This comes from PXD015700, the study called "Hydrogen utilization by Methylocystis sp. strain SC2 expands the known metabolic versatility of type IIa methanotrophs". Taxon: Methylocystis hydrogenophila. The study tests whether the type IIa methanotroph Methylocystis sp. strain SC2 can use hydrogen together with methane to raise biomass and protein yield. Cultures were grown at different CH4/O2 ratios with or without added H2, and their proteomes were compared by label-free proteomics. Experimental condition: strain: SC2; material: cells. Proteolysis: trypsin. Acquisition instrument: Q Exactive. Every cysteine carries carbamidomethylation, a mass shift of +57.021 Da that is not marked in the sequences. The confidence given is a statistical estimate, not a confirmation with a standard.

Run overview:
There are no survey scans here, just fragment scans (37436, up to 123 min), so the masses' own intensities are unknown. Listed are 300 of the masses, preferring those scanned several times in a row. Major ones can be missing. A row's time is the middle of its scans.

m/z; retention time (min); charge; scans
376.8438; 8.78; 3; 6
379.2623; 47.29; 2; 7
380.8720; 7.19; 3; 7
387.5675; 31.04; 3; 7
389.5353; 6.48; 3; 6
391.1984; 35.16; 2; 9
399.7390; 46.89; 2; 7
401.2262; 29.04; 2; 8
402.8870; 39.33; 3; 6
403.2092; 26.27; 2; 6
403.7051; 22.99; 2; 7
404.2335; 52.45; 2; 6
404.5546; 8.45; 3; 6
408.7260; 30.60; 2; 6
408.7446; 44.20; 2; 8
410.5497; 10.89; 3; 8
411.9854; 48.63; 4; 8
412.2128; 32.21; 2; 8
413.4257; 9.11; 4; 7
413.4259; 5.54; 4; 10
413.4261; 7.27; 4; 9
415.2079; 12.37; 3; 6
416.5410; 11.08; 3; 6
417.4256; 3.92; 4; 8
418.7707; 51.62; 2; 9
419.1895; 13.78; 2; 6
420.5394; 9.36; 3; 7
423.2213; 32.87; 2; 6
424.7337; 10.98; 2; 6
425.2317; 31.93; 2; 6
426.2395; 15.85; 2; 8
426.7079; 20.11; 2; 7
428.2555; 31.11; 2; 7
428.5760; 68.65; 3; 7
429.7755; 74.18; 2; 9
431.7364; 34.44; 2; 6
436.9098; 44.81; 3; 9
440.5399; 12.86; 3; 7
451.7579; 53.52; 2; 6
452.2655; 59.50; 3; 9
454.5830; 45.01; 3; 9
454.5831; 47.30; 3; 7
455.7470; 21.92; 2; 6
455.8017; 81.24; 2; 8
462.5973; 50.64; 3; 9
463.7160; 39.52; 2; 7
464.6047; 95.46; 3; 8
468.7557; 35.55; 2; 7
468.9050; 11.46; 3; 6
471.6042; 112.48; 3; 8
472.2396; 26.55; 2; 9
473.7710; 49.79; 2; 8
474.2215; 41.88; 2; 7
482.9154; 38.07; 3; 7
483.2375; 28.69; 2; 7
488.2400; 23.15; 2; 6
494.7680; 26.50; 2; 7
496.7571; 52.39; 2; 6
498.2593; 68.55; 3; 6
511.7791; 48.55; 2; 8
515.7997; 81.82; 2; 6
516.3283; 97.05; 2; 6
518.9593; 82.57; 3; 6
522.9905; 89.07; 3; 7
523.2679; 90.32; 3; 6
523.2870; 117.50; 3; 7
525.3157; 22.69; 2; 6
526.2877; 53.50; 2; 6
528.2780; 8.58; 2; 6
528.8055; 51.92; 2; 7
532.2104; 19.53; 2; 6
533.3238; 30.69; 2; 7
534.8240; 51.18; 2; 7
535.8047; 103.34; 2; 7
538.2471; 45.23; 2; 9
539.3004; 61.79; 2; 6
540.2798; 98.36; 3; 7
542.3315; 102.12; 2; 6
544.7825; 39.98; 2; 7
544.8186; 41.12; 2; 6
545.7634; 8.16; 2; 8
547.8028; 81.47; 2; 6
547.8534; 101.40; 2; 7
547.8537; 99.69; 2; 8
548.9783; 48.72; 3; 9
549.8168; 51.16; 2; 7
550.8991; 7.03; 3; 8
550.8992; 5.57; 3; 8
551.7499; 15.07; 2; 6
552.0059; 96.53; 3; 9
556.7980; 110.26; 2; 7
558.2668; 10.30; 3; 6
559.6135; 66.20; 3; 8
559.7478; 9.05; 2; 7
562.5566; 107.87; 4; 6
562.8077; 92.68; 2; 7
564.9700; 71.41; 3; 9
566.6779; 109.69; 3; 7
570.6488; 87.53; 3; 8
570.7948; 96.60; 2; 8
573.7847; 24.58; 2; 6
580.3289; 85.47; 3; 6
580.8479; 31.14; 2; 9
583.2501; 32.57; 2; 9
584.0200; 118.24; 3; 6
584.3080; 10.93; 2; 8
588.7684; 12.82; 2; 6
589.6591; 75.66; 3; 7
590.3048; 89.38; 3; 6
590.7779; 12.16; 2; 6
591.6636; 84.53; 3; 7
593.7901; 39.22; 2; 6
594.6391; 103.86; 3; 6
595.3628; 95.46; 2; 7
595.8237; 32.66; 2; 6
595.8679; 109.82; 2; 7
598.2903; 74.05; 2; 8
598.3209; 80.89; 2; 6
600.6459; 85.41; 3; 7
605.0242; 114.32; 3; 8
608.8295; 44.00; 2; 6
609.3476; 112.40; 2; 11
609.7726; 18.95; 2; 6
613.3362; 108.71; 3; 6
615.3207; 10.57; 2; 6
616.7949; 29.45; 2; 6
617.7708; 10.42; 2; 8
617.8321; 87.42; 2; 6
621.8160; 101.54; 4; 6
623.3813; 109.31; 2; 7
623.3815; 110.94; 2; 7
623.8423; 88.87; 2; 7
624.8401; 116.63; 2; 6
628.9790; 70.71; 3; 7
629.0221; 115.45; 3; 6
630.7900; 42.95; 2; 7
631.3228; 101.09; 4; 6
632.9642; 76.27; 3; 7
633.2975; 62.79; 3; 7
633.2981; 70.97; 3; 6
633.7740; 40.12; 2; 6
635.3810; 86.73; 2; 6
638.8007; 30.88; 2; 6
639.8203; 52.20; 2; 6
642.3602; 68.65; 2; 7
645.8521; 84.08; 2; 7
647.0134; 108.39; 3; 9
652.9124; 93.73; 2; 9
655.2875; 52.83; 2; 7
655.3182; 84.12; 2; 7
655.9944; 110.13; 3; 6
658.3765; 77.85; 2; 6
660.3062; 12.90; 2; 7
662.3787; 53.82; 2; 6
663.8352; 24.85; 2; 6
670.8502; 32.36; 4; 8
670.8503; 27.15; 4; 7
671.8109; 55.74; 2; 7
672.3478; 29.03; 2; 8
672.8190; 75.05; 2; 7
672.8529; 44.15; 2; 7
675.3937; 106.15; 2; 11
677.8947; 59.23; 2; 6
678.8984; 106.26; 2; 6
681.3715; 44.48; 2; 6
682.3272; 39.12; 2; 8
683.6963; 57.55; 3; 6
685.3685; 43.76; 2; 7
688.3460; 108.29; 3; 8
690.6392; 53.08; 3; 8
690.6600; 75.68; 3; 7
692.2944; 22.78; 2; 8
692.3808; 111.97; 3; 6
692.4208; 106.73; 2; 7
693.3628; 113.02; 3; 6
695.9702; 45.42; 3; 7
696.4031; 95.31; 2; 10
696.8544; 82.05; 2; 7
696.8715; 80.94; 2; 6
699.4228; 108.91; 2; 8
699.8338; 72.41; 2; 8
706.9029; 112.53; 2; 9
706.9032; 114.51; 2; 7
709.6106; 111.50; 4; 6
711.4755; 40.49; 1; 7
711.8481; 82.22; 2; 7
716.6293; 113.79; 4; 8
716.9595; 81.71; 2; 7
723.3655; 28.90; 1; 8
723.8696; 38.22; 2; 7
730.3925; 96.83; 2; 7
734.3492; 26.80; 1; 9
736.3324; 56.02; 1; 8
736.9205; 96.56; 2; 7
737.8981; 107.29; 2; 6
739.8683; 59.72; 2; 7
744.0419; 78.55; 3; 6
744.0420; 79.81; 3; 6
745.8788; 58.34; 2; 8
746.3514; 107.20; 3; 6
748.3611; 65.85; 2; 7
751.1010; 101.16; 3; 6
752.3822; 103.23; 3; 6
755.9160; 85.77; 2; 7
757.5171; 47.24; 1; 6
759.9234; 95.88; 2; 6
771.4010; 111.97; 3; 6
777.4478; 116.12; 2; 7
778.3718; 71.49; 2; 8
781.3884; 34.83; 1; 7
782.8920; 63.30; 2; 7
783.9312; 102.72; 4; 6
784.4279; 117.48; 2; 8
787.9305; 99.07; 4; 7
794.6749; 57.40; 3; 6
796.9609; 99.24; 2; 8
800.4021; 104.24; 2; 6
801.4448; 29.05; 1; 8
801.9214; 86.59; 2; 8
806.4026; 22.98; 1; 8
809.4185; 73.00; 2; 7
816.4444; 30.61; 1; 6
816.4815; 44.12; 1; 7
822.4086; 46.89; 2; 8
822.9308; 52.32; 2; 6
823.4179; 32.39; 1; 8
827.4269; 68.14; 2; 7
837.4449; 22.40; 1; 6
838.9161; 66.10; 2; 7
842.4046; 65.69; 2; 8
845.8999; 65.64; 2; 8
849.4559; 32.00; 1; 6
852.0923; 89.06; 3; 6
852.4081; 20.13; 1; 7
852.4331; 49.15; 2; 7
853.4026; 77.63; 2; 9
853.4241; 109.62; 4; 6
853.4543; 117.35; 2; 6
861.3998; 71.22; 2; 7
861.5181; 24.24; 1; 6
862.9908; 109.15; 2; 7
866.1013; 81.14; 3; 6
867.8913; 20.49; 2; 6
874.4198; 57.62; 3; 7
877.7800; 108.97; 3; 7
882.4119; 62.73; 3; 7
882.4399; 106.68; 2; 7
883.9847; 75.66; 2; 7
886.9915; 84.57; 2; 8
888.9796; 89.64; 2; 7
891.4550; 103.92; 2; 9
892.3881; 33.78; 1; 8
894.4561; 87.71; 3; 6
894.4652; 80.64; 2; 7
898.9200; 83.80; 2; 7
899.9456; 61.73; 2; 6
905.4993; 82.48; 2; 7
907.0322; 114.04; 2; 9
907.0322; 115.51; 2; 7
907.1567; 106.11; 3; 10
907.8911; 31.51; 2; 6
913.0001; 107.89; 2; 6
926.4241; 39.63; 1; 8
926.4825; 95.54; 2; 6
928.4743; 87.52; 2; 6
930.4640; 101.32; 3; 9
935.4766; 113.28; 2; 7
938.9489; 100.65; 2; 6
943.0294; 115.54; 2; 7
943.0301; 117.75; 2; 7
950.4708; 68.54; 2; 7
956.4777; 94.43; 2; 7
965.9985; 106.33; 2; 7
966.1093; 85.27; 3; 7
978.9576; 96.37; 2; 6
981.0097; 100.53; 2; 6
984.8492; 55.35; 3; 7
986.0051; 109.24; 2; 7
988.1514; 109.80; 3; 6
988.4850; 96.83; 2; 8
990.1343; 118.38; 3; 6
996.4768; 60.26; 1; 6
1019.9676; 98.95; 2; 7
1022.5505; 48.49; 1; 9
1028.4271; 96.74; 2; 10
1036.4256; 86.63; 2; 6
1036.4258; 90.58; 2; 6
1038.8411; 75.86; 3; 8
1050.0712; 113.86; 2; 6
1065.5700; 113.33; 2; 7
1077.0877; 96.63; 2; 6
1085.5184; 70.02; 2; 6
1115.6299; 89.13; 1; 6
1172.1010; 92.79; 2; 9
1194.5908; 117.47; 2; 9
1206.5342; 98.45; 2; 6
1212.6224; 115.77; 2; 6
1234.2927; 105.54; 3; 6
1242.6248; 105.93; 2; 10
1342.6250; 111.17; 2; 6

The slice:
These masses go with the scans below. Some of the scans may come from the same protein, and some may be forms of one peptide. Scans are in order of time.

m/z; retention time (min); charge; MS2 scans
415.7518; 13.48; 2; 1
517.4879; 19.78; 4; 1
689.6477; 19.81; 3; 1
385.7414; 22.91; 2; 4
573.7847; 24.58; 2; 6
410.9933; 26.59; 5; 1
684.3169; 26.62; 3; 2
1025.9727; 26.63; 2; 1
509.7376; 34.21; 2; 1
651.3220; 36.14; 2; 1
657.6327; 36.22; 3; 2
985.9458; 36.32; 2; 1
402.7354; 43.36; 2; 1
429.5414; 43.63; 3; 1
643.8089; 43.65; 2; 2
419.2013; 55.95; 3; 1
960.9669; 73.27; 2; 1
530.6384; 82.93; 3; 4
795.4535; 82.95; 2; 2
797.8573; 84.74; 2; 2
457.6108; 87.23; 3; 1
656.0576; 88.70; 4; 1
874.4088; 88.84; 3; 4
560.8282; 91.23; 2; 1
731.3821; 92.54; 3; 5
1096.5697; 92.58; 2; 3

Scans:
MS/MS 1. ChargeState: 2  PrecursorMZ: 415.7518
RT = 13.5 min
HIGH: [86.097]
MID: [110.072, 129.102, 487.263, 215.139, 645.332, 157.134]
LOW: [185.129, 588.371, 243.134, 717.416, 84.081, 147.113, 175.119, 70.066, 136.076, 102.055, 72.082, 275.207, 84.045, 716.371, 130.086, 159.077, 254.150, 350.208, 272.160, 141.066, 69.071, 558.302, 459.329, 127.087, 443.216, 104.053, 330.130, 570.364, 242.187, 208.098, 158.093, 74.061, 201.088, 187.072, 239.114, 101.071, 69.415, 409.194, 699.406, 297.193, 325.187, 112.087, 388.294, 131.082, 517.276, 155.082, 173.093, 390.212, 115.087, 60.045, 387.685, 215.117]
Suggested sequence: IEEAIKK
Assignment confidence: 99%
Protein: Nitrous-oxide reductase (nosZ, A0A9W6GZE9, Methylocystis echinoides)
Annotation: 84.05 is imm. E-H2O | 84.08 is imm. K-NH3 | 86.10 is imm. L/I | 102.06 is imm. E | 129.10 is y1-H2O | 130.09 is y1-NH3 | 147.11 is y1 | 157.13 is int. AI-CO | 173.09 is int. EA-CO | 185.13 is int. AI | 201.09 is int. EA | 215.14 is a2 | 242.19 is int. IK | 243.13 is b2 | 275.21 is y2 | 330.13 is int. EEA | 350.21 is y6-H2O(2+) | 388.29 is y3 | 443.22 is b4 | 459.33 is y4 | 570.36 is y5-H2O | 588.37 is y5 | 699.41 is y6-H2O | 717.42 is y6

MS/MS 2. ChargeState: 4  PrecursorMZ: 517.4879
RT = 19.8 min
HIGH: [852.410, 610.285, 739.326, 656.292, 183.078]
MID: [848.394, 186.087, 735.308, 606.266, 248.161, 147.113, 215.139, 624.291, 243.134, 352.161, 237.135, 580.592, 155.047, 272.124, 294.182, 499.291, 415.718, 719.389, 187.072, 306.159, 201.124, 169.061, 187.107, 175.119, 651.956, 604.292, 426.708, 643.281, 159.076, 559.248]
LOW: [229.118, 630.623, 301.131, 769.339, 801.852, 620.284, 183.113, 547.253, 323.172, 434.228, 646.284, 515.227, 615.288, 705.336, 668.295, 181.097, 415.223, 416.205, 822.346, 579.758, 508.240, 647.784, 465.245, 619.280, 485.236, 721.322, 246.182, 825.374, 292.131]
Suggested sequence: LDVHYQPGHNHTSM[+15.9949]GETK
Assignment confidence: 99%
Protein: Nitrous-oxide reductase (nosZ, A0A9W6GZE9, Methylocystis echinoides)
Annotation: 147.11 is y1 | 201.12 is a2 | 229.12 is b2 | 248.16 is y2 | 434.23 is y4 | 465.25 is b4 | 580.59 is y15(3+) | 604.29 is y6-CH4SO | 624.29 is y12-CH4SO(2+) | 647.78 is y12-NH3(2+) | 651.96 is y17(3+) | 656.29 is y12(2+) | 668.30 is y6 | 769.34 is y7 | 801.85 is y14(2+)

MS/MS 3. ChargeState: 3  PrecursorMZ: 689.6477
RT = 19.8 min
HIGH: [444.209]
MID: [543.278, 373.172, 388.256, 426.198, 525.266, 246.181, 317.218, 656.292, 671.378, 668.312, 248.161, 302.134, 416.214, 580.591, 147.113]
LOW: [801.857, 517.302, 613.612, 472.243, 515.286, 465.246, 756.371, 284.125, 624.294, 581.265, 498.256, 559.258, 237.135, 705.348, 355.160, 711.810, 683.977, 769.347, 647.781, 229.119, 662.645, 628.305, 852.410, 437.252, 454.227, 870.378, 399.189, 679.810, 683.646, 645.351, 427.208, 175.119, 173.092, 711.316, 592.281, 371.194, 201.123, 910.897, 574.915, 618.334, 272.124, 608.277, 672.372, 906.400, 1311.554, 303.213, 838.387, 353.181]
Same neutral mass as scan 2, at another charge and at about the same time. Shared peaks include scan 2's b2, b4, y1, y2, y7, y12(2+), y14(2+) and y15(3+).
Suggested sequence: LDVHYQPGHNHTSM[+15.9949]GETK
Assignment confidence: 99%
Protein: Nitrous-oxide reductase (nosZ, A0A9W6GZE9, Methylocystis echinoides)
Annotation: 147.11 is y1 | 201.12 is a2 | 229.12 is b2 | 248.16 is y2 | 416.21 is y4-H2O | 427.21 is b7(2+) | 437.25 is a4 | 465.25 is b4 | 580.59 is y15(3+) | 581.27 is y5 | 613.61 is y16(3+) | 624.29 is y12-CH4SO(2+) | 628.31 is b5 | 647.78 is y12-NH3(2+) | 656.29 is y12(2+) | 683.65 is precursor-H2O(3+) | 683.98 is precursor-NH3(3+) | 711.32 is y13-H2O(2+) | 711.81 is y13-NH3(2+) | 756.37 is b6 | 769.35 is y7 | 801.86 is y14(2+) | 838.39 is y15-CH4SO(2+) | 870.38 is y15(2+) | 906.40 is y8 | 910.90 is y16-H2O(2+) | 1311.55 is y12

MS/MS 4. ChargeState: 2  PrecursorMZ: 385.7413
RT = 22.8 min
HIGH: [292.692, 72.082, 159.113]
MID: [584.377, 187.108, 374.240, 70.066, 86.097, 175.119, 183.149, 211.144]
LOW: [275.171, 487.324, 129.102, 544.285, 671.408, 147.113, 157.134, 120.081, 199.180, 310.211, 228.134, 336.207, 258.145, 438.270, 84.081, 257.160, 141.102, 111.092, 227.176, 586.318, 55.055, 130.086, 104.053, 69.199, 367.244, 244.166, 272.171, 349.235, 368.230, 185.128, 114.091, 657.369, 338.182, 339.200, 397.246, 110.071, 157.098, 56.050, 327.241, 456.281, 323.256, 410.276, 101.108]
Suggested sequence: VSPIVQK
Assignment confidence: 99%
Protein: Nitrous-oxide reductase (nosZ, A0A9W6GZE9, Methylocystis echinoides)
Annotation: 70.07 is imm. P | 72.08 is imm. V | 84.08 is imm. K-NH3 | 86.10 is imm. L/I | 101.11 is imm. K | 129.10 is y1-H2O | 130.09 is y1-NH3 | 147.11 is y1 | 159.11 is a2 | 183.15 is int. PI-CO | 187.11 is b2 | 211.14 is int. PI | 228.13 is int. VQ | 244.17 is y4(2+) | 257.16 is y2-H2O | 258.15 is y2-NH3 | 275.17 is y2 | 292.69 is y5(2+) | 310.21 is int. PIV | 336.21 is y6(2+) | 374.24 is y3 | 397.25 is b4 | 438.27 is int. PIVQ | 487.32 is y4 | 584.38 is y5 | 671.41 is y6

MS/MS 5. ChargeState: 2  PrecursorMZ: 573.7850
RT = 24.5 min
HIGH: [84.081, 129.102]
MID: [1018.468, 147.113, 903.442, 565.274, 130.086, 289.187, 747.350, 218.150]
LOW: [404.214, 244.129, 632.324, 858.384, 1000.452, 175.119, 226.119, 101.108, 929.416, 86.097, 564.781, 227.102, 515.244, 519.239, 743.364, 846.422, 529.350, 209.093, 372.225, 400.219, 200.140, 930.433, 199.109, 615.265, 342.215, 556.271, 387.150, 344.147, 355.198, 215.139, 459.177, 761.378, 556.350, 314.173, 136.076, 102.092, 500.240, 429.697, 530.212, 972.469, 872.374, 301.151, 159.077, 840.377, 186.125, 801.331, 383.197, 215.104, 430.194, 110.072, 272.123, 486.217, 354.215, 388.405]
Suggested sequence: KDGVDLDDAAK
Assignment confidence: 99%
Protein: Nitrous-oxide reductase (nosZ, A0A9W6GZE9, Methylocystis echinoides)
Annotation: 84.08 is imm. K-NH3 | 86.10 is imm. L/I | 101.11 is a1 | 129.10 is y1-H2O | 130.09 is y1-NH3 | 147.11 is y1 | 200.14 is y2-H2O | 215.10 is int. VD | 218.15 is y2 | 226.12 is b2-H2O | 227.10 is b2-NH3 | 244.13 is b2 | 272.12 is int. DGV | 289.19 is y3 | 301.15 is b3 | 344.15 is int. DLD | 372.23 is a4 | 383.20 is b4-NH3 | 387.15 is int. DGVD | 400.22 is b4 | 404.21 is y4 | 429.70 is b8(2+) | 515.24 is b5 | 519.24 is y5 | 564.78 is precursor-H2O(2+) | 565.27 is precursor-NH3(2+) | 632.32 is y6 | 743.36 is b7 | 747.35 is y7 | 840.38 is b8-H2O | 846.42 is y8 | 858.38 is b8 | 903.44 is y9 | 929.42 is b9 | 972.47 is a10 | 1000.45 is b10 | 1018.47 is y10

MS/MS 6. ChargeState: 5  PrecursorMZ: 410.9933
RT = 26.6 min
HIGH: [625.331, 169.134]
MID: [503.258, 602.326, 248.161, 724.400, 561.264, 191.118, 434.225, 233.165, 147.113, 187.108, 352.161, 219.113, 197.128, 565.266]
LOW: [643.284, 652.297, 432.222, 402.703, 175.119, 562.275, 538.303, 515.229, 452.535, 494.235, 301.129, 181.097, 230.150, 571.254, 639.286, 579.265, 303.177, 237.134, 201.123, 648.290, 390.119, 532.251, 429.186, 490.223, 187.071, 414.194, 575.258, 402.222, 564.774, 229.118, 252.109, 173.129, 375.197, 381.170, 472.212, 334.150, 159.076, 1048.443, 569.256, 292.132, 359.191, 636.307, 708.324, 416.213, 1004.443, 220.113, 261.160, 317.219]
Against scan 3, the neutral mass is about 15.99 Da lighter. The peaks in common include scan 3's b2, y1 and y2. Shifted by that mass, divided by the ion's charge: that scan's y5 to 565.27, y12(2+) to 648.29, y15(3+) to 575.26.
Suggested sequence: LDVHYQPGHNHTSMGETK
Assignment confidence: 99%
Protein: Nitrous-oxide reductase (nosZ, A0A9W6GZE9, Methylocystis echinoides)
Annotation: 147.11 is y1 | 201.12 is a2 | 229.12 is b2 | 230.15 is y2-H2O | 248.16 is y2 | 352.16 is int. DVH | 359.19 is y3-H2O | 381.17 is y10(3+) | 416.21 is y4-H2O | 429.19 is int. HYQ | 434.23 is y4 | 515.23 is int. DVHY | 565.27 is y5 | 571.25 is y10(2+) | 575.26 is y15(3+) | 639.29 is y12-H2O(2+) | 648.29 is y12(2+) | 652.30 is y6 | 1004.44 is y9

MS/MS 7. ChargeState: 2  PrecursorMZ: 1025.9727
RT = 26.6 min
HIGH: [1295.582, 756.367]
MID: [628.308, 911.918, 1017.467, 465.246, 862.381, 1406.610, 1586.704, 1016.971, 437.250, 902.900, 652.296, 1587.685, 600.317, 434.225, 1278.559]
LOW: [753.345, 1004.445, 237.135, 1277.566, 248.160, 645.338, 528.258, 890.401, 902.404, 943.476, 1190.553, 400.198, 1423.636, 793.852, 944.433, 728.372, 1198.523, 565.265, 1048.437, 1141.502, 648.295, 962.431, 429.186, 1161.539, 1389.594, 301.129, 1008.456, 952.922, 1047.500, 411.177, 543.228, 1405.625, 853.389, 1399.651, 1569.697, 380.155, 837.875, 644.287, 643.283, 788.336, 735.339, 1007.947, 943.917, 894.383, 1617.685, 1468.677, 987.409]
The same neutral mass as scan 6, in a different charge state and at about the same time. Recurring here: that scan's y2, y4, y5, y6, y9 and y12(2+).
Suggested sequence: LDVHYQPGHNHTSMGETK
Assignment confidence: 99%
Protein: Nitrous-oxide reductase (nosZ, A0A9W6GZE9, Methylocystis echinoides)
Annotation: 237.14 is int. VH | 248.16 is y2 | 301.13 is int. HY | 400.20 is int. VHY | 429.19 is int. HYQ | 434.23 is y4 | 437.25 is a4 | 465.25 is b4 | 528.26 is int. VHYQ | 565.27 is y5 | 600.32 is a5 | 628.31 is b5 | 644.29 is int. PGHNHT | 648.30 is y12(2+) | 652.30 is y6 | 728.37 is a6 | 735.34 is y7-H2O | 753.35 is y7 | 756.37 is b6 | 793.85 is y14(2+) | 837.88 is b15(2+) | 862.38 is y15(2+) | 890.40 is y8 | 902.40 is b16(2+) | 902.90 is b16(2+) M+1 | 911.92 is y16(2+) | 943.92 is b17-H2O(2+) | 952.92 is b17(2+) | 1004.45 is y9 | 1016.97 is precursor-H2O(2+) | 1017.47 is precursor-NH3(2+) | 1047.50 is b9 | 1141.50 is y10 | 1161.54 is b10 | 1198.52 is y11 | 1277.57 is y12-H2O | 1278.56 is y12-NH3 | 1295.58 is y12 | 1399.65 is b12 | 1405.63 is y13-H2O | 1406.61 is y13-NH3 | 1423.64 is y13 | 1468.68 is b13-H2O | 1586.70 is y14

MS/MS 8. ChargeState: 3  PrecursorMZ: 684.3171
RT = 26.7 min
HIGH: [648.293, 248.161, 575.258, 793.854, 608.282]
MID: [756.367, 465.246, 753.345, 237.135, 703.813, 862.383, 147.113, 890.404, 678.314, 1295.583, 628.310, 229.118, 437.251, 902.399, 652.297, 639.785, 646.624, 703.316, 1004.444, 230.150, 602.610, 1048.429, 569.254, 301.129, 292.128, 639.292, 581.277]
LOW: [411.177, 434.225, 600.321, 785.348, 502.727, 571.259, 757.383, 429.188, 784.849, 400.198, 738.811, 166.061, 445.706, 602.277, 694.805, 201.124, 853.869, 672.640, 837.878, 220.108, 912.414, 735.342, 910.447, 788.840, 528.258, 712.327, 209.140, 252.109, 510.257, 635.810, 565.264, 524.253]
Same neutral mass as scan 6, in a different charge state and at about the same time. Recurring here: that scan's y2, y4, y5, y6, y9, y10(2+), y12(2+) and y15(3+).
Suggested sequence: LDVHYQPGHNHTSMGETK
Assignment confidence: 99%
Protein: Nitrous-oxide reductase (nosZ, A0A9W6GZE9, Methylocystis echinoides)
Annotation: 147.11 is y1 | 201.12 is a2 | 209.14 is int. VH-CO | 229.12 is b2 | 230.15 is y2-H2O | 237.14 is int. VH | 248.16 is y2 | 252.11 is int. HN | 292.13 is int. YQ | 301.13 is int. HY | 400.20 is int. VHY | 429.19 is int. HYQ | 434.23 is y4 | 437.25 is a4 | 445.71 is y8(2+) | 465.25 is b4 | 502.73 is y9(2+) | 524.25 is b9(2+) | 528.26 is int. VHYQ | 565.26 is y5 | 571.26 is y10(2+) | 575.26 is y15(3+) | 581.28 is b10(2+) | 608.28 is y16(3+) | 628.31 is b5 | 639.29 is y12-H2O(2+) | 639.79 is y12-NH3(2+) | 646.62 is y17(3+) | 648.29 is y12(2+) | 652.30 is y6 | 678.31 is precursor-H2O(3+) | 703.32 is y13-H2O(2+) | 703.81 is y13-NH3(2+) | 712.33 is y13(2+) | 735.34 is y7-H2O | 753.35 is y7 | 756.37 is b6 | 784.85 is y14-H2O(2+) | 785.35 is y14-NH3(2+) | 793.85 is y14(2+) | 837.88 is b15(2+) | 853.87 is y15-NH3(2+) | 862.38 is y15(2+) | 890.40 is y8 | 902.40 is b16(2+) | 910.45 is b8 | 1004.44 is y9 | 1295.58 is y12

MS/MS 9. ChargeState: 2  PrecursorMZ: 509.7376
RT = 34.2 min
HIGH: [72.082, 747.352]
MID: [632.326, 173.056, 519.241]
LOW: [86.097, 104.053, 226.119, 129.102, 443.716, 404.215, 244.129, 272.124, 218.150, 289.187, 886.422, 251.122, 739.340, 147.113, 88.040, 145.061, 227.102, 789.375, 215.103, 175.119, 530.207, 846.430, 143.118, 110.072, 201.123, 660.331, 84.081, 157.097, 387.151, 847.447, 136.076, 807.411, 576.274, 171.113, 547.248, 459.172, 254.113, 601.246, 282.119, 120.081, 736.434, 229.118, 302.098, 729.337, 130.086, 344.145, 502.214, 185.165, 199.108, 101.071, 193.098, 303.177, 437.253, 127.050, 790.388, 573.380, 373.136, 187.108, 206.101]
Against scan 5, this peptide measures about 128.09 Da lighter. The peaks in common include scan 5's y1, y2, y3, y4, y5, y6, y7 and y8. Shifted by that mass: that scan's b3 to 173.06 (b2 here), b4 to 272.12 (b3 here), b5 to 387.15 (b4 here).
Suggested sequence: DGVDLDDAAK
Assignment confidence: 99%
Protein: Nitrous-oxide reductase (nosZ, A0A9W6GZE9, Methylocystis echinoides)
Annotation: 72.08 is imm. V | 84.08 is imm. K-NH3 | 86.10 is imm. L/I | 88.04 is a1 | 129.10 is y1-H2O | 130.09 is y1-NH3 | 145.06 is a2 | 147.11 is y1 | 157.10 is int. GV | 173.06 is b2 | 187.11 is int. VD-CO | 201.12 is y2-NH3 | 215.10 is int. VD | 218.15 is y2 | 229.12 is int. DL | 244.13 is a3 | 251.12 is y5-H2O(2+) | 254.11 is b3-H2O | 272.12 is b3 | 289.19 is y3 | 302.10 is int. DDA | 344.15 is int. DLD | 373.14 is int. DDAA | 387.15 is b4 | 404.22 is y4 | 443.72 is y9-NH3(2+) | 459.17 is int. DLDD | 502.21 is y5-NH3 | 519.24 is y5 | 632.33 is y6 | 729.34 is y7-H2O | 747.35 is y7 | 846.43 is y8 | 886.42 is y9-NH3

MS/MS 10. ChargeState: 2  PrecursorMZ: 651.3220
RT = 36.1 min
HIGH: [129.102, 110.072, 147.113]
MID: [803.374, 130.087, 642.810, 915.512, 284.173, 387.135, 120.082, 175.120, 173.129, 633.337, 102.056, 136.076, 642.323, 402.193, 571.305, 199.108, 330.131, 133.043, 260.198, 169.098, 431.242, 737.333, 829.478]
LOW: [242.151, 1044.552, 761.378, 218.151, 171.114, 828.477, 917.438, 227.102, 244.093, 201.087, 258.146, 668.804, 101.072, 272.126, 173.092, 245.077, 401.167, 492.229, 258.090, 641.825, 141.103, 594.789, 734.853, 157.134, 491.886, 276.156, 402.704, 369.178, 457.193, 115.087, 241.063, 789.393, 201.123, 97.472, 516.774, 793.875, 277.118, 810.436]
Suggested sequence: CPESGQLVFHK
Assignment confidence: 90%
Protein: Acetyl-coenzyme A carboxylase carboxyl transferase subunit beta (accD, A0ABX6EJ77, Methylocystis rosea)
Annotation: 101.07 is imm. Q | 102.06 is imm. E | 110.07 is imm. H | 120.08 is imm. F | 129.10 is y1-H2O | 130.09 is y1-NH3 | 133.04 is a1 | 147.11 is y1 | 258.09 is b2 | 284.17 is y2 | 387.14 is b3 | 431.24 is y3 | 571.31 is y10(2+) | 642.32 is precursor-H2O(2+) | 642.81 is precursor-NH3(2+) | 828.48 is y7 | 915.51 is y8 | 1044.55 is y9

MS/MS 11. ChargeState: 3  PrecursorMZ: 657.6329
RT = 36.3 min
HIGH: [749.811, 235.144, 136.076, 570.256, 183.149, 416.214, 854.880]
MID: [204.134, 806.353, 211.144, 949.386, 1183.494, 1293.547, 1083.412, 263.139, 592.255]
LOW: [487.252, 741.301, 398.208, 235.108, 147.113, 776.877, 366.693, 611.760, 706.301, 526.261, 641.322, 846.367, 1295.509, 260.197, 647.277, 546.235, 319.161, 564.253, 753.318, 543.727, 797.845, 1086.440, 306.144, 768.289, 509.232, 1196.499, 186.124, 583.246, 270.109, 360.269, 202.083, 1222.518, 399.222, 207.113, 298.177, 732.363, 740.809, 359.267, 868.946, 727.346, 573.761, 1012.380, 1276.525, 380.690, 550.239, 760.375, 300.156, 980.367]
Suggested sequence: YVPISNNPHGCNMAPDGK
Assignment confidence: 99%
Protein: Nitrous-oxide reductase (nosZ, A0A9W6GZE9, Methylocystis echinoides)
Annotation: 136.08 is imm. Y | 147.11 is y1 | 183.15 is int. PI-CO | 186.12 is y2-H2O | 202.08 is int. SN | 204.13 is y2 | 211.14 is int. PI | 235.14 is a2 | 263.14 is b2 | 270.11 is int. PDG | 298.18 is int. PIS | 319.16 is y3 | 398.21 is y4-H2O | 416.21 is y4 | 487.25 is y5 | 526.26 is int. PISNN | 543.73 is y10(2+) | 570.26 is y16(3+) | 583.25 is y11-H2O(2+) | 592.26 is y11(2+) | 706.30 is y13(2+) | 740.81 is y14-H2O(2+) | 741.30 is y14-NH3(2+) | 749.81 is y14(2+) | 797.85 is y15-NH3(2+) | 806.35 is y15(2+) | 846.37 is y16-NH3(2+) | 854.88 is y16(2+) | 949.39 is y9 | 1086.44 is y10 | 1183.49 is y11

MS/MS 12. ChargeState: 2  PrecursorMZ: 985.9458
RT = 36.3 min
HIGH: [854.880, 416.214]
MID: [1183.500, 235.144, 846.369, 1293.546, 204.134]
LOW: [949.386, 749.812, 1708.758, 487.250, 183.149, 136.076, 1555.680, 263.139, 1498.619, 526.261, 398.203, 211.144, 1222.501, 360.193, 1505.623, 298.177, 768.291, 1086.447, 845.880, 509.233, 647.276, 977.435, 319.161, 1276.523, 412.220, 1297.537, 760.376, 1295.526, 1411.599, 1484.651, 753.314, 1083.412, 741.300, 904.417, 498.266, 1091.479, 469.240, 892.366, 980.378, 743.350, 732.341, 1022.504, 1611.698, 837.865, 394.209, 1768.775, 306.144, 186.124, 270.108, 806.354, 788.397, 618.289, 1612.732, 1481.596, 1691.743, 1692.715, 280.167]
The same neutral mass as scan 11, at another charge and at about the same time. Shared peaks include scan 11's y4, y5, y9, y10, y11, y14(2+), y15(2+) and y16(2+).
Suggested sequence: YVPISNNPHGCNMAPDGK
Assignment confidence: 99%
Protein: Nitrous-oxide reductase (nosZ, A0A9W6GZE9, Methylocystis echinoides)
Annotation: 136.08 is imm. Y | 183.15 is int. PI-CO | 186.12 is y2-H2O | 204.13 is y2 | 211.14 is int. PI | 235.14 is a2 | 263.14 is b2 | 270.11 is int. PDG | 280.17 is int. PIS-H2O | 298.18 is int. PIS | 319.16 is y3 | 360.19 is b3 | 398.20 is y4-H2O | 412.22 is int. PISN | 416.21 is y4 | 469.24 is y5-H2O | 487.25 is y5 | 526.26 is int. PISNN | 618.29 is y6 | 732.34 is y7 | 741.30 is y14-NH3(2+) | 749.81 is y14(2+) | 788.40 is b7 | 806.35 is y15(2+) | 845.88 is y16-H2O(2+) | 846.37 is y16-NH3(2+) | 854.88 is y16(2+) | 892.37 is y8 | 904.42 is y17(2+) | 949.39 is y9 | 977.44 is precursor-NH3(2+) | 1022.50 is b9 | 1086.45 is y10 | 1183.50 is y11 | 1297.54 is y12 | 1481.60 is y14-NH3 | 1484.65 is b13 | 1498.62 is y14 | 1555.68 is b14 | 1611.70 is y15 | 1708.76 is y16

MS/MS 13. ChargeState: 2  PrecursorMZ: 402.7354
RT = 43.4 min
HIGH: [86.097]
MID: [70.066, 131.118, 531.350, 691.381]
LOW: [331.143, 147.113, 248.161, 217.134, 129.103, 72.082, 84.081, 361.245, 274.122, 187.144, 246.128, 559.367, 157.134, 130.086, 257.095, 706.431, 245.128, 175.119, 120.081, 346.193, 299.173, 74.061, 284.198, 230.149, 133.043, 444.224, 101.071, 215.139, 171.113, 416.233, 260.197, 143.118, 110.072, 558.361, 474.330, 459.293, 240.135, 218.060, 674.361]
Suggested sequence: LCGLLTK
Assignment confidence: 99%
Protein: Acetyl-coenzyme A carboxylase carboxyl transferase subunit beta (accD, A0ABX6EJ77, Methylocystis rosea)
Annotation: 74.06 is imm. T | 84.08 is imm. K-NH3 | 86.10 is imm. L/I | 129.10 is y1-H2O | 130.09 is y1-NH3 | 133.04 is imm. C(cam) | 143.12 is int. GL-CO | 147.11 is y1 | 171.11 is int. GL | 187.14 is int. LT-CO | 215.14 is int. LT | 218.06 is int. CG | 230.15 is y2-H2O | 246.13 is a2 | 248.16 is y2 | 274.12 is b2 | 284.20 is int. GLL | 331.14 is b3 | 346.19 is y6(2+) | 361.25 is y3 | 416.23 is a4 | 444.22 is b4 | 474.33 is y4 | 531.35 is y5 | 674.36 is y6-NH3 | 691.38 is y6

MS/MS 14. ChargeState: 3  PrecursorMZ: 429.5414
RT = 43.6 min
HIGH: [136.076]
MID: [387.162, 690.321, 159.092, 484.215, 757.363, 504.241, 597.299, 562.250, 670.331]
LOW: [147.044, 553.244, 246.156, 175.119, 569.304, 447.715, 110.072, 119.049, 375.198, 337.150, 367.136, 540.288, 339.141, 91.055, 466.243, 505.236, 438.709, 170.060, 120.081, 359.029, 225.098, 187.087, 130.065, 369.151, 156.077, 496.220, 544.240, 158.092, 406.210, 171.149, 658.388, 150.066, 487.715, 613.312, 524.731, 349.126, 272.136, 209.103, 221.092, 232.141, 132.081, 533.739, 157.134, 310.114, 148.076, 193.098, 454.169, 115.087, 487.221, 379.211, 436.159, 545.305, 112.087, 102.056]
Suggested sequence: RDDPLWEEAR
Assignment confidence: 99%
Protein: Nitrous-oxide reductase (nosZ, A0A9W6GZE9, Methylocystis echinoides)
Annotation: 102.06 is imm. E | 112.09 is imm. R-NH3 | 158.09 is y1-NH3 | 159.09 is imm. W | 175.12 is y1 | 246.16 is y2 | 272.14 is b2 | 337.15 is y5-NH3(2+) | 369.15 is b3-H2O | 375.20 is y3 | 387.16 is b3 | 484.22 is b4 | 504.24 is y4 | 569.30 is a5 | 597.30 is b5 | 690.32 is y5

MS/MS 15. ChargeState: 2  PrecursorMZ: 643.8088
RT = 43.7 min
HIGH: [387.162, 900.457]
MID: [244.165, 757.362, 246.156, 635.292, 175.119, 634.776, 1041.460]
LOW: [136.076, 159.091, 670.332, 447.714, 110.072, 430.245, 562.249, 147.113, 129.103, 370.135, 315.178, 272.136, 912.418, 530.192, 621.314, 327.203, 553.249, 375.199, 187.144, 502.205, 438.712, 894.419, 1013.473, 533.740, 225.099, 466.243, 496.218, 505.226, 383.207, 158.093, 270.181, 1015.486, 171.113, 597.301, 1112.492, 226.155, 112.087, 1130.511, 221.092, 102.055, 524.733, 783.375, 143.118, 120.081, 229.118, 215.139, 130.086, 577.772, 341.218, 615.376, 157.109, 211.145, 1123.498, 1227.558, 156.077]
Same neutral mass as scan 14, in a different charge state and at about the same time. Recurring here: that scan's b2, b3, b5, y1, y2 and y3.
Suggested sequence: RDDPLWEEAR
Assignment confidence: 99%
Protein: Nitrous-oxide reductase (nosZ, A0A9W6GZE9, Methylocystis echinoides)
Annotation: 102.06 is imm. E | 112.09 is imm. R-NH3 | 157.11 is y1-H2O | 158.09 is y1-NH3 | 159.09 is imm. W | 175.12 is y1 | 211.15 is int. PL | 246.16 is y2 | 272.14 is b2 | 370.14 is b3-NH3 | 375.20 is y3 | 387.16 is b3 | 447.71 is b7-H2O(2+) | 597.30 is b5 | 635.29 is precursor-NH3(2+) | 783.38 is b6 | 894.42 is b7-H2O | 900.46 is y7 | 912.42 is b7 | 1013.47 is a8 | 1015.49 is y8 | 1041.46 is b8 | 1112.49 is b9 | 1130.51 is y9

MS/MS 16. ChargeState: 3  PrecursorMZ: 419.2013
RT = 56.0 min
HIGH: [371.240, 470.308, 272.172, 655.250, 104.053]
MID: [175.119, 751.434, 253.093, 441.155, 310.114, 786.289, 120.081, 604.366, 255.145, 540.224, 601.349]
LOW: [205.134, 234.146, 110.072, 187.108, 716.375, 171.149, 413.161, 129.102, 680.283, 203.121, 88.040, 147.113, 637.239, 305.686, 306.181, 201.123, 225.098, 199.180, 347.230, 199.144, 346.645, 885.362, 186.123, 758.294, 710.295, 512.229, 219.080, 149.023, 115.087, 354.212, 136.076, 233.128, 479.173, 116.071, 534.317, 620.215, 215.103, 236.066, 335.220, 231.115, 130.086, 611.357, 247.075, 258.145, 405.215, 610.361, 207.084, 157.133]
Suggested sequence: DHGMVDMVVPR
Assignment confidence: 99%
Protein: Acetyl-coenzyme A carboxylase carboxyl transferase subunit beta (accD, A0ABX6EJ77, Methylocystis rosea)
Annotation: 88.04 is a1 | 104.05 is imm. M | 110.07 is imm. H | 171.15 is int. VV-CO | 175.12 is y1 | 186.12 is y3(2+) | 187.11 is int. VD-CO | 199.14 is int. VV | 203.12 is int. MV-CO | 215.10 is int. VD | 219.08 is int. DM-CO | 225.10 is a2 | 231.12 is int. MV | 247.08 is int. DM | 253.09 is b2 | 255.15 is y2-NH3 | 272.17 is y2 | 310.11 is b3 | 354.21 is y3-NH3 | 371.24 is y3 | 413.16 is a4 | 441.16 is b4 | 470.31 is y4 | 512.23 is a5 | 540.22 is b5 | 601.35 is y5 | 637.24 is b6-H2O | 655.25 is b6 | 716.38 is y6 | 758.29 is a7 | 786.29 is b7 | 885.36 is b8

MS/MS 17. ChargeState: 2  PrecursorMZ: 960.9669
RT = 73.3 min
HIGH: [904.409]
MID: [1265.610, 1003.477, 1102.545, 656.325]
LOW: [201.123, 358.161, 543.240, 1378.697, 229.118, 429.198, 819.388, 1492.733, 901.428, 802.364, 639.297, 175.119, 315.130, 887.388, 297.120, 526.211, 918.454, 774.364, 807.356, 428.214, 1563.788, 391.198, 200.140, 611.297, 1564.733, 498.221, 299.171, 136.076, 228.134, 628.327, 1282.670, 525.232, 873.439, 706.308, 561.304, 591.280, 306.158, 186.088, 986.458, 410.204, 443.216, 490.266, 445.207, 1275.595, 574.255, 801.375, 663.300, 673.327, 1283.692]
Suggested sequence: DIEANLYVVPGSGYHMR
Assignment confidence: 99%
Protein: Acetyl-coenzyme A carboxylase carboxyl transferase subunit beta (accD, A0ABX6EJ77, Methylocystis rosea)
Annotation: 136.08 is imm. Y | 175.12 is y1 | 186.09 is int. AN | 200.14 is int. NL-CO | 201.12 is a2 | 228.13 is int. NL | 229.12 is b2 | 297.12 is int. EAN-H2O | 299.17 is int. ANL | 306.16 is y2 | 315.13 is int. EAN | 358.16 is b3 | 391.20 is int. NLY | 428.21 is int. IEAN | 429.20 is b4 | 443.22 is y3 | 490.27 is int. NLYV | 525.23 is b5-H2O | 526.21 is b5-NH3 | 543.24 is b5 | 628.33 is a6 | 639.30 is b6-NH3 | 656.33 is b6 | 663.30 is y5 | 801.38 is b7-H2O | 802.36 is b7-NH3 | 807.36 is y7 | 819.39 is b7 | 887.39 is y8-NH3 | 901.43 is b8-NH3 | 904.41 is y8 | 918.45 is b8 | 986.46 is y9-NH3 | 1003.48 is y9 | 1102.55 is y10 | 1265.61 is y11 | 1378.70 is y12 | 1492.73 is y13

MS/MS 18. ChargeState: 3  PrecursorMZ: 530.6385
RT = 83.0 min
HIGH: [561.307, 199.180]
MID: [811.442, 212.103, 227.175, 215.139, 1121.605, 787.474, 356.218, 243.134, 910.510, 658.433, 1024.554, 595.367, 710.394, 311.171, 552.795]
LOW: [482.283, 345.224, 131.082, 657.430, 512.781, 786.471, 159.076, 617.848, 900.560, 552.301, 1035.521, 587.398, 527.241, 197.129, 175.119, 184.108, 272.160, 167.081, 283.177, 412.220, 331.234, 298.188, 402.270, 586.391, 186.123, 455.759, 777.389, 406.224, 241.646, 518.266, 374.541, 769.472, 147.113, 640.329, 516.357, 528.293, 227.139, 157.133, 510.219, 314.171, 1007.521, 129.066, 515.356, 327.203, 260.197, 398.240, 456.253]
Suggested sequence: IIEIPNVTDIHGLR
Assignment confidence: 99%
Protein: Nitrous-oxide reductase (nosZ, A0A9W6GZE9, Methylocystis echinoides)
Annotation: 175.12 is y1 | 184.11 is int. PN-CO | 199.18 is a2 | 212.10 is int. PN | 215.14 is int. IE-CO | 227.18 is b2 | 241.65 is y4(2+) | 243.13 is int. IE | 298.19 is y5(2+) | 311.17 is int. PNV | 345.22 is y3 | 356.22 is b3 | 406.22 is y7(2+) | 412.22 is int. PNVT | 455.76 is y8(2+) | 482.28 is y4 | 512.78 is y9(2+) | 552.30 is y10-H2O(2+) | 552.80 is y10-NH3(2+) | 561.31 is y10(2+) | 595.37 is y5 | 617.85 is y11(2+) | 640.33 is int. PNVTDI | 710.39 is y6 | 811.44 is y7 | 910.51 is y8 | 1007.52 is y9-NH3 | 1024.55 is y9 | 1121.61 is y10
Probably co-isolated: SAIEAAIAALK, charge 2, m/z 529.32; its peaks: 147.11 is y1 | 159.08 is b2 | 260.20 is y2 | 272.16 is b3 | 331.23 is y3 | 402.27 is y4 | 515.36 is y5 | 586.39 is y6 | 657.43 is y7 | 786.47 is y8

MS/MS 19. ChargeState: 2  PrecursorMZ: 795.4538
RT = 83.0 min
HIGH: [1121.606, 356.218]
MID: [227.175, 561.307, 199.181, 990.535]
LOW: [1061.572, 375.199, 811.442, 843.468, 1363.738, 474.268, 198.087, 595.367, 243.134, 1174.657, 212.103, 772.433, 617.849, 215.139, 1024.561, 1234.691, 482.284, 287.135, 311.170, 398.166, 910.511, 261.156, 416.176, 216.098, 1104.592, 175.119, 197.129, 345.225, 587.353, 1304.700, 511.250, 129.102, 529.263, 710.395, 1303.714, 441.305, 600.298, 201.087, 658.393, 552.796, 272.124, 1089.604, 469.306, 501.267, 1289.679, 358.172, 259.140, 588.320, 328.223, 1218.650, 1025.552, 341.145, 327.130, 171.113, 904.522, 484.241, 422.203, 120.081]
The same neutral mass as scan 18, at another charge and at about the same time. Recurring here: scan 18's y5, y6, y7, y8, y9, y10, y10(2+) and y11(2+).
Suggested sequence: IIEIPNVTDIHGLR
Assignment confidence: 99%
Protein: Nitrous-oxide reductase (nosZ, A0A9W6GZE9, Methylocystis echinoides)
Annotation: 171.11 is int. GL | 175.12 is y1 | 199.18 is a2 | 212.10 is int. PN | 215.14 is int. IE-CO | 227.18 is b2 | 243.13 is int. IE | 311.17 is int. PNV | 328.22 is a3 | 345.23 is y3 | 356.22 is b3 | 441.31 is a4 | 469.31 is b4 | 482.28 is y4 | 552.80 is y10-NH3(2+) | 561.31 is y10(2+) | 595.37 is y5 | 617.85 is y11(2+) | 710.40 is y6 | 811.44 is y7 | 910.51 is y8 | 1024.56 is y9 | 1121.61 is y10 | 1234.69 is y11 | 1363.74 is y12
Probably co-isolated: GSAAELAFANALVNNK, charge 2, m/z 795.42; its peaks: 216.10 is b3 | 261.16 is y2 | 287.14 is b4 | 375.20 is y3 | 416.18 is b5 | 474.27 is y4 | 529.26 is b6 | 587.35 is y5 | 600.30 is b7 | 658.39 is y6 | 772.43 is y7 | 843.47 is y8 | 990.54 is y9 | 1061.57 is y10 | 1174.66 is y11

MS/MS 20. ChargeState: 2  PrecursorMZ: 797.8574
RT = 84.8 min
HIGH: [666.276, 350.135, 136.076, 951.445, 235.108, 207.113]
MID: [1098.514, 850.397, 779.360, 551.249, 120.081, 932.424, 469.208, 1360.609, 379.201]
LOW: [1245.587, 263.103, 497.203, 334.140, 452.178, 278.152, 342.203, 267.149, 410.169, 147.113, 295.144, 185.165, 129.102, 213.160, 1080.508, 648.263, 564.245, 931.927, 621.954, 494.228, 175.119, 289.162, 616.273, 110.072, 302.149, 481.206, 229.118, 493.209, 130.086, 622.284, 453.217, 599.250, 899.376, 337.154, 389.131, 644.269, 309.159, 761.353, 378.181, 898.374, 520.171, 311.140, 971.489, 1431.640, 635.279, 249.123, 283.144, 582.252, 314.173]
Suggested sequence: YADFFTAIDGDTMK
Assignment confidence: 99%
Protein: Nitrous-oxide reductase (nosZ, A0A9W6GZE9, Methylocystis echinoides)
Annotation: 120.08 is imm. F | 129.10 is y1-H2O | 130.09 is y1-NH3 | 136.08 is imm. Y | 147.11 is y1 | 207.11 is a2 | 229.12 is int. ID | 235.11 is b2 | 249.12 is int. FT | 263.10 is int. DF | 267.15 is int. FF-CO | 278.15 is y2 | 295.14 is int. FF | 334.14 is int. ADF | 350.14 is b3 | 379.20 is y3 | 389.13 is int. DGDT | 410.17 is int. DFF | 469.21 is a4 | 481.21 is int. ADFF | 494.23 is y4 | 497.20 is b4 | 551.25 is y5 | 616.27 is a5 | 644.27 is b5 | 648.26 is y6-H2O | 666.28 is y6 | 761.35 is y7-H2O | 779.36 is y7 | 850.40 is y8 | 951.45 is y9 | 1080.51 is y10-H2O | 1098.51 is y10 | 1245.59 is y11 | 1360.61 is y12 | 1431.64 is y13

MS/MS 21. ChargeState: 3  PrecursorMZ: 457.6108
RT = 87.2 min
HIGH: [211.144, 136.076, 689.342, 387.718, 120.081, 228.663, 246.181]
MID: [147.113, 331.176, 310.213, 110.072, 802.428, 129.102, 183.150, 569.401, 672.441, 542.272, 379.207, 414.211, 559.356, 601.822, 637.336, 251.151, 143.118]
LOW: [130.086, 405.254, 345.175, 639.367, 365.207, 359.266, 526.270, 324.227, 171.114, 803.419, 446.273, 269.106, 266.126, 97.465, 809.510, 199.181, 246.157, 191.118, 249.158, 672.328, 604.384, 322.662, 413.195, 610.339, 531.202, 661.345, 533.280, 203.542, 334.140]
Suggested sequence: YLHQFLLPLVK
Assignment confidence: 99%
Protein: DUF1956 domain-containing protein (F7D13_15815, A0ABX6EKS8, Methylocystis rosea)
Annotation: 110.07 is imm. H | 120.08 is imm. F | 129.10 is y1-H2O | 130.09 is y1-NH3 | 136.08 is imm. Y | 147.11 is y1 | 183.15 is int. LP-CO | 211.14 is int. LP | 228.66 is y4(2+) | 246.18 is y2 | 249.16 is a2 | 251.15 is int. LH | 266.13 is int. HQ | 310.21 is int. PLV | 324.23 is int. LLP | 345.18 is b5(2+) | 359.27 is y3 | 379.21 is int. LHQ | 413.20 is int. HQF | 414.21 is b3 | 542.27 is b4 | 569.40 is y5 | 604.38 is y10(2+) | 661.35 is a5 | 689.34 is b5 | 802.43 is b6

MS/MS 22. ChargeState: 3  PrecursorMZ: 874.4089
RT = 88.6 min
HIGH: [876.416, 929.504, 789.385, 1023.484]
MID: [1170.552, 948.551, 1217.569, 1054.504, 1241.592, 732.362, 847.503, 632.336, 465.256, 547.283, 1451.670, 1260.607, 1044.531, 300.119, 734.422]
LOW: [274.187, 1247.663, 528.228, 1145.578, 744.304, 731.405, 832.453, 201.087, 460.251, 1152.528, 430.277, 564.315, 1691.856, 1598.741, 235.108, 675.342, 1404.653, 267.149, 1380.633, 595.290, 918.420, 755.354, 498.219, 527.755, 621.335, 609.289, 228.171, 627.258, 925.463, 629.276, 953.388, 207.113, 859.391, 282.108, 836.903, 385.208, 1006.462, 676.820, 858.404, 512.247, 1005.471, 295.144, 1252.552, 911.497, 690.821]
Suggested sequence: AEVKPGDLDEYYAFFSGGQSGEVR
Assignment confidence: 99%
Protein: Nitrous-oxide reductase (nosZ, A0A9W6GZE9, Methylocystis echinoides)
Annotation: 201.09 is b2 | 207.11 is int. YA-CO | 228.17 is int. VK | 235.11 is int. YA | 267.15 is int. FF-CO | 274.19 is y2 | 295.14 is int. FF | 460.25 is y4 | 498.22 is int. PGDLD | 512.25 is y10(2+) | 527.76 is b10(2+) | 547.28 is y5 | 564.32 is b6-H2O | 609.29 is b11(2+) | 627.26 is int. PGDLDE | 675.34 is y6 | 690.82 is b12(2+) | 732.36 is y7 | 789.39 is y8 | 858.40 is y9-H2O | 859.39 is y9-NH3 | 876.42 is y9 | 925.46 is b9 | 1005.47 is y10-H2O | 1006.46 is y10-NH3 | 1023.48 is y10 | 1054.50 is b10 | 1170.55 is y11 | 1217.57 is b11 | 1241.59 is y12 | 1380.63 is b12 | 1404.65 is y13 | 1451.67 is b13 | 1598.74 is b14

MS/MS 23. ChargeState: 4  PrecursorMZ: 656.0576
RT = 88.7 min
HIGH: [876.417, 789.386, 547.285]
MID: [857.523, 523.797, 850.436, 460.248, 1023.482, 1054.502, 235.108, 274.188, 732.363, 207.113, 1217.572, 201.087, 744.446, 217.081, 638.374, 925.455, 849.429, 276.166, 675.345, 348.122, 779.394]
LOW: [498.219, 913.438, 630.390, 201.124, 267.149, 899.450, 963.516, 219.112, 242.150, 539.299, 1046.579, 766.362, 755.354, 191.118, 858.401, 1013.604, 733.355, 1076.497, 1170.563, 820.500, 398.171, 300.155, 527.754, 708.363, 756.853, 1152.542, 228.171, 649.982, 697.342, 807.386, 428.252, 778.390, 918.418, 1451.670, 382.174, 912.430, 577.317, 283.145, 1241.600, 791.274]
The same neutral mass as scan 22, in a different charge state and at about the same time. The peaks in common include that scan's y5, y6, y7, y8, y9, y10, y11 and y12.
Suggested sequence: AEVKPGDLDEYYAFFSGGQSGEVR
Assignment confidence: 99%
Protein: Nitrous-oxide reductase (nosZ, A0A9W6GZE9, Methylocystis echinoides)
Annotation: 191.12 is int. AF-CO | 201.09 is b2 | 207.11 is int. YA-CO | 219.11 is int. AF | 228.17 is int. VK | 235.11 is int. YA | 274.19 is y2 | 300.16 is b3 | 382.17 is int. YAF | 398.17 is int. YYA | 428.25 is b4 | 460.25 is y4 | 498.22 is int. PGDLD | 527.75 is b10(2+) | 547.29 is y5 | 675.35 is y6 | 697.34 is b7 | 732.36 is y7 | 789.39 is y8 | 858.40 is y9-H2O | 876.42 is y9 | 925.46 is b9 | 1023.48 is y10 | 1054.50 is b10 | 1152.54 is y11-H2O | 1170.56 is y11 | 1217.57 is b11 | 1241.60 is y12 | 1451.67 is b13

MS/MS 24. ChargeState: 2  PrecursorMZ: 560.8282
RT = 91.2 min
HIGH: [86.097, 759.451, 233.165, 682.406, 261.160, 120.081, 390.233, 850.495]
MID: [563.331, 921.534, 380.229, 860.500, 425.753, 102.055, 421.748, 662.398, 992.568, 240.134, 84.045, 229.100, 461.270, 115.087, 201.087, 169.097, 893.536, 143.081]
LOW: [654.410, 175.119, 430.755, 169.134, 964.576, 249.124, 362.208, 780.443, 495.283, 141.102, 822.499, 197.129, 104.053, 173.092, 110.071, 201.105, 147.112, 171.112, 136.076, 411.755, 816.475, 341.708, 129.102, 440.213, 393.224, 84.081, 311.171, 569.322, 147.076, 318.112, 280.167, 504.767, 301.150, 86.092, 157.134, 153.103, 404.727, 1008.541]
Suggested sequence: LFTPVGLAFR
Assignment confidence: 99%
Protein: Glutathione S-transferase (EHO51_02680, A0A3G8M467, Methylocystis rosea)
Annotation: 86.10 is imm. L/I | 120.08 is imm. F | 169.13 is int. PV-CO | 171.11 is int. GL | 175.12 is y1 | 197.13 is int. PV | 233.17 is a2 | 249.12 is int. FT | 261.16 is b2 | 362.21 is b3 | 380.23 is y7(2+) | 393.22 is y3 | 421.75 is y8-H2O(2+) | 430.76 is y8(2+) | 495.28 is y9-H2O(2+) | 563.33 is y5 | 662.40 is y6 | 759.45 is y7 | 860.50 is y8

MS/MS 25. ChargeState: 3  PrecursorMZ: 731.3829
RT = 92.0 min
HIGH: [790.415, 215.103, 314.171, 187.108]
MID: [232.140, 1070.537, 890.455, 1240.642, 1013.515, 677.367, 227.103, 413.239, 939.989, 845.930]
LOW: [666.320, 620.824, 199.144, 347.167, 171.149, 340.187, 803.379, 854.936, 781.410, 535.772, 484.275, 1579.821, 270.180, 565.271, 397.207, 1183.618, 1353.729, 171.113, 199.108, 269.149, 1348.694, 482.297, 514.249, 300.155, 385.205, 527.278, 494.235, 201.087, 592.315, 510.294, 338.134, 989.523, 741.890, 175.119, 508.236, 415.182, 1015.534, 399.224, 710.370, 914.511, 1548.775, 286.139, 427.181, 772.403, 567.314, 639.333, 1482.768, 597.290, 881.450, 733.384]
Suggested sequence: DVVVAEPELGLGPLHTAFDGR
Assignment confidence: 99%
Protein: Nitrous-oxide reductase (nosZ, A0A9W6GZE9, Methylocystis echinoides)
Annotation: 171.11 is int. VA | 171.15 is int. VV-CO | 175.12 is y1 | 187.11 is a2 | 199.11 is int. EP-CO | 199.14 is int. VV | 201.09 is int. AE | 215.10 is b2 | 227.10 is int. EP | 232.14 is y2 | 270.18 is int. VVA | 300.16 is int. VAE | 314.17 is b3 | 340.19 is int. PEL | 347.17 is y3 | 397.21 is int. VAEP | 399.22 is int. VVAE | 413.24 is b4 | 427.18 is int. AEPE | 484.28 is b5 | 494.24 is y4 | 510.29 is int. PELGL | 535.77 is y10(2+) | 565.27 is y5 | 567.31 is int. PELGLG | 592.32 is y11(2+) | 620.82 is y12(2+) | 666.32 is y6 | 677.37 is y13(2+) | 710.37 is b7 | 741.89 is y14(2+) | 781.41 is y15-H2O(2+) | 790.42 is y15(2+) | 803.38 is y7 | 845.93 is y16-H2O(2+) | 854.94 is y16(2+) | 881.45 is y17-H2O(2+) | 890.46 is y17(2+) | 939.99 is y18(2+) | 989.52 is y19(2+) | 1013.52 is y9 | 1070.54 is y10 | 1183.62 is y11 | 1240.64 is y12 | 1353.73 is y13 | 1482.77 is y14 | 1579.82 is y15

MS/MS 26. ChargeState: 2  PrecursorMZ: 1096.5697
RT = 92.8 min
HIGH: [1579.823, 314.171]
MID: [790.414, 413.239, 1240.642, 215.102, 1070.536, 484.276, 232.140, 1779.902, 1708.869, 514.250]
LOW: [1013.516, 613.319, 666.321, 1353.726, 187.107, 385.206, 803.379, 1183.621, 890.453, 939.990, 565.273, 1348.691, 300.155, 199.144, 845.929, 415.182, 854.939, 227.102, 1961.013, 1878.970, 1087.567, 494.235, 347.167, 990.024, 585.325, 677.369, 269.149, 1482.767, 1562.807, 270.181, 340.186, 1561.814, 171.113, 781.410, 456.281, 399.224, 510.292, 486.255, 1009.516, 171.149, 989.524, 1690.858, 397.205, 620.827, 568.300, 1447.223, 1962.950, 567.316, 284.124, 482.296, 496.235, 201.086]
Same neutral mass as scan 25, in a different charge state. Shared peaks include that scan's y13(2+), y14, y15, y15(2+), y16(2+), y17(2+), y18(2+) and y19(2+).
Suggested sequence: DVVVAEPELGLGPLHTAFDGR
Assignment confidence: 99%
Protein: Nitrous-oxide reductase (nosZ, A0A9W6GZE9, Methylocystis echinoides)
Annotation: 171.11 is int. VA | 171.15 is int. VV-CO | 187.11 is a2 | 199.14 is int. VV | 201.09 is int. AE | 215.10 is b2 | 227.10 is int. EP | 232.14 is y2 | 270.18 is int. VVA | 300.16 is int. VAE | 314.17 is b3 | 340.19 is int. PEL | 347.17 is y3 | 397.21 is int. VAEP | 399.22 is int. VVAE | 413.24 is b4 | 456.28 is a5 | 484.28 is b5 | 494.24 is y4 | 510.29 is int. PELGL | 565.27 is y5 | 567.32 is int. PELGLG | 585.33 is a6 | 613.32 is b6 | 620.83 is y12(2+) | 666.32 is y6 | 677.37 is y13(2+) | 781.41 is y15-H2O(2+) | 790.41 is y15(2+) | 803.38 is y7 | 845.93 is y16-H2O(2+) | 854.94 is y16(2+) | 890.45 is y17(2+) | 939.99 is y18(2+) | 989.52 is y19(2+) | 990.02 is y19(2+) M+1 | 1009.52 is b10 | 1013.52 is y9 | 1070.54 is y10 | 1087.57 is precursor-H2O(2+) | 1183.62 is y11 | 1240.64 is y12 | 1353.73 is y13 | 1482.77 is y14 | 1561.81 is y15-H2O | 1562.81 is y15-NH3 | 1579.82 is y15 | 1690.86 is y16-H2O | 1708.87 is y16 | 1779.90 is y17 | 1878.97 is y18 | 1961.01 is b19

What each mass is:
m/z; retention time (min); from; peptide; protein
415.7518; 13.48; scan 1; IEEAIKK; nosZ
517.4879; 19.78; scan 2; LDVHYQPGHNHTSM[+15.9949]GETK; nosZ
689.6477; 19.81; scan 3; LDVHYQPGHNHTSM[+15.9949]GETK; nosZ
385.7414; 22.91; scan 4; VSPIVQK; nosZ
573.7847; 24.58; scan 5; KDGVDLDDAAK; nosZ
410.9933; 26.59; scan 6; LDVHYQPGHNHTSMGETK; nosZ
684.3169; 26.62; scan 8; LDVHYQPGHNHTSMGETK; nosZ
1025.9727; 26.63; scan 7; LDVHYQPGHNHTSMGETK; nosZ
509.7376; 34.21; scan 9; DGVDLDDAAK; nosZ
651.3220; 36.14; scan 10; CPESGQLVFHK; accD
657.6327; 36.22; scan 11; YVPISNNPHGCNMAPDGK; nosZ
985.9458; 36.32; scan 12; YVPISNNPHGCNMAPDGK; nosZ
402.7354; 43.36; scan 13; LCGLLTK; accD
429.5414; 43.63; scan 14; RDDPLWEEAR; nosZ
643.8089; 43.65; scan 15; RDDPLWEEAR; nosZ
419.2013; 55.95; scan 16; DHGMVDMVVPR; accD
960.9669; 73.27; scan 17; DIEANLYVVPGSGYHMR; accD
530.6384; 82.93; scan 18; IIEIPNVTDIHGLR; nosZ
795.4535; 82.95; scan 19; IIEIPNVTDIHGLR; nosZ
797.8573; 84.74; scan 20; YADFFTAIDGDTMK; nosZ
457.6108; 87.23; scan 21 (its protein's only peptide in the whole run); YLHQFLLPLVK; DUF1956 domain-containing protein (A0ABX6EKS8) (rests on one peptide)
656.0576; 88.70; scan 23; AEVKPGDLDEYYAFFSGGQSGEVR; nosZ
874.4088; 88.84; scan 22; AEVKPGDLDEYYAFFSGGQSGEVR; nosZ
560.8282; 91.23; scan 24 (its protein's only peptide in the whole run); LFTPVGLAFR; Glutathione S-transferase (A0A3G8M467) (rests on one peptide)
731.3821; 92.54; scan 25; DVVVAEPELGLGPLHTAFDGR; nosZ
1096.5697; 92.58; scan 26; DVVVAEPELGLGPLHTAFDGR; nosZ

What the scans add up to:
- Scans 1, 2, 3, 4, 5, 6, 7, 8, 9, 11, 12, 14, 15, 18, 19, 20, 22, 23, 25 and 26: 11 peptides of Nitrous-oxide reductase (nosZ, A0A9W6GZE9, Methylocystis echinoides). These scans cover residues 56-79, 177-190, 226-239, 294-300, 323-340, 372-392, 422-446, 516-525 and 530-540 of its 642 residues.
- Scans 10, 13, 16 and 17: 4 peptides of Acetyl-coenzyme A carboxylase carboxyl transferase subunit beta (accD, A0ABX6EJ77, Methylocystis rosea). These scans cover residues 28-55, 254-264 and 274-280 of its 288 residues.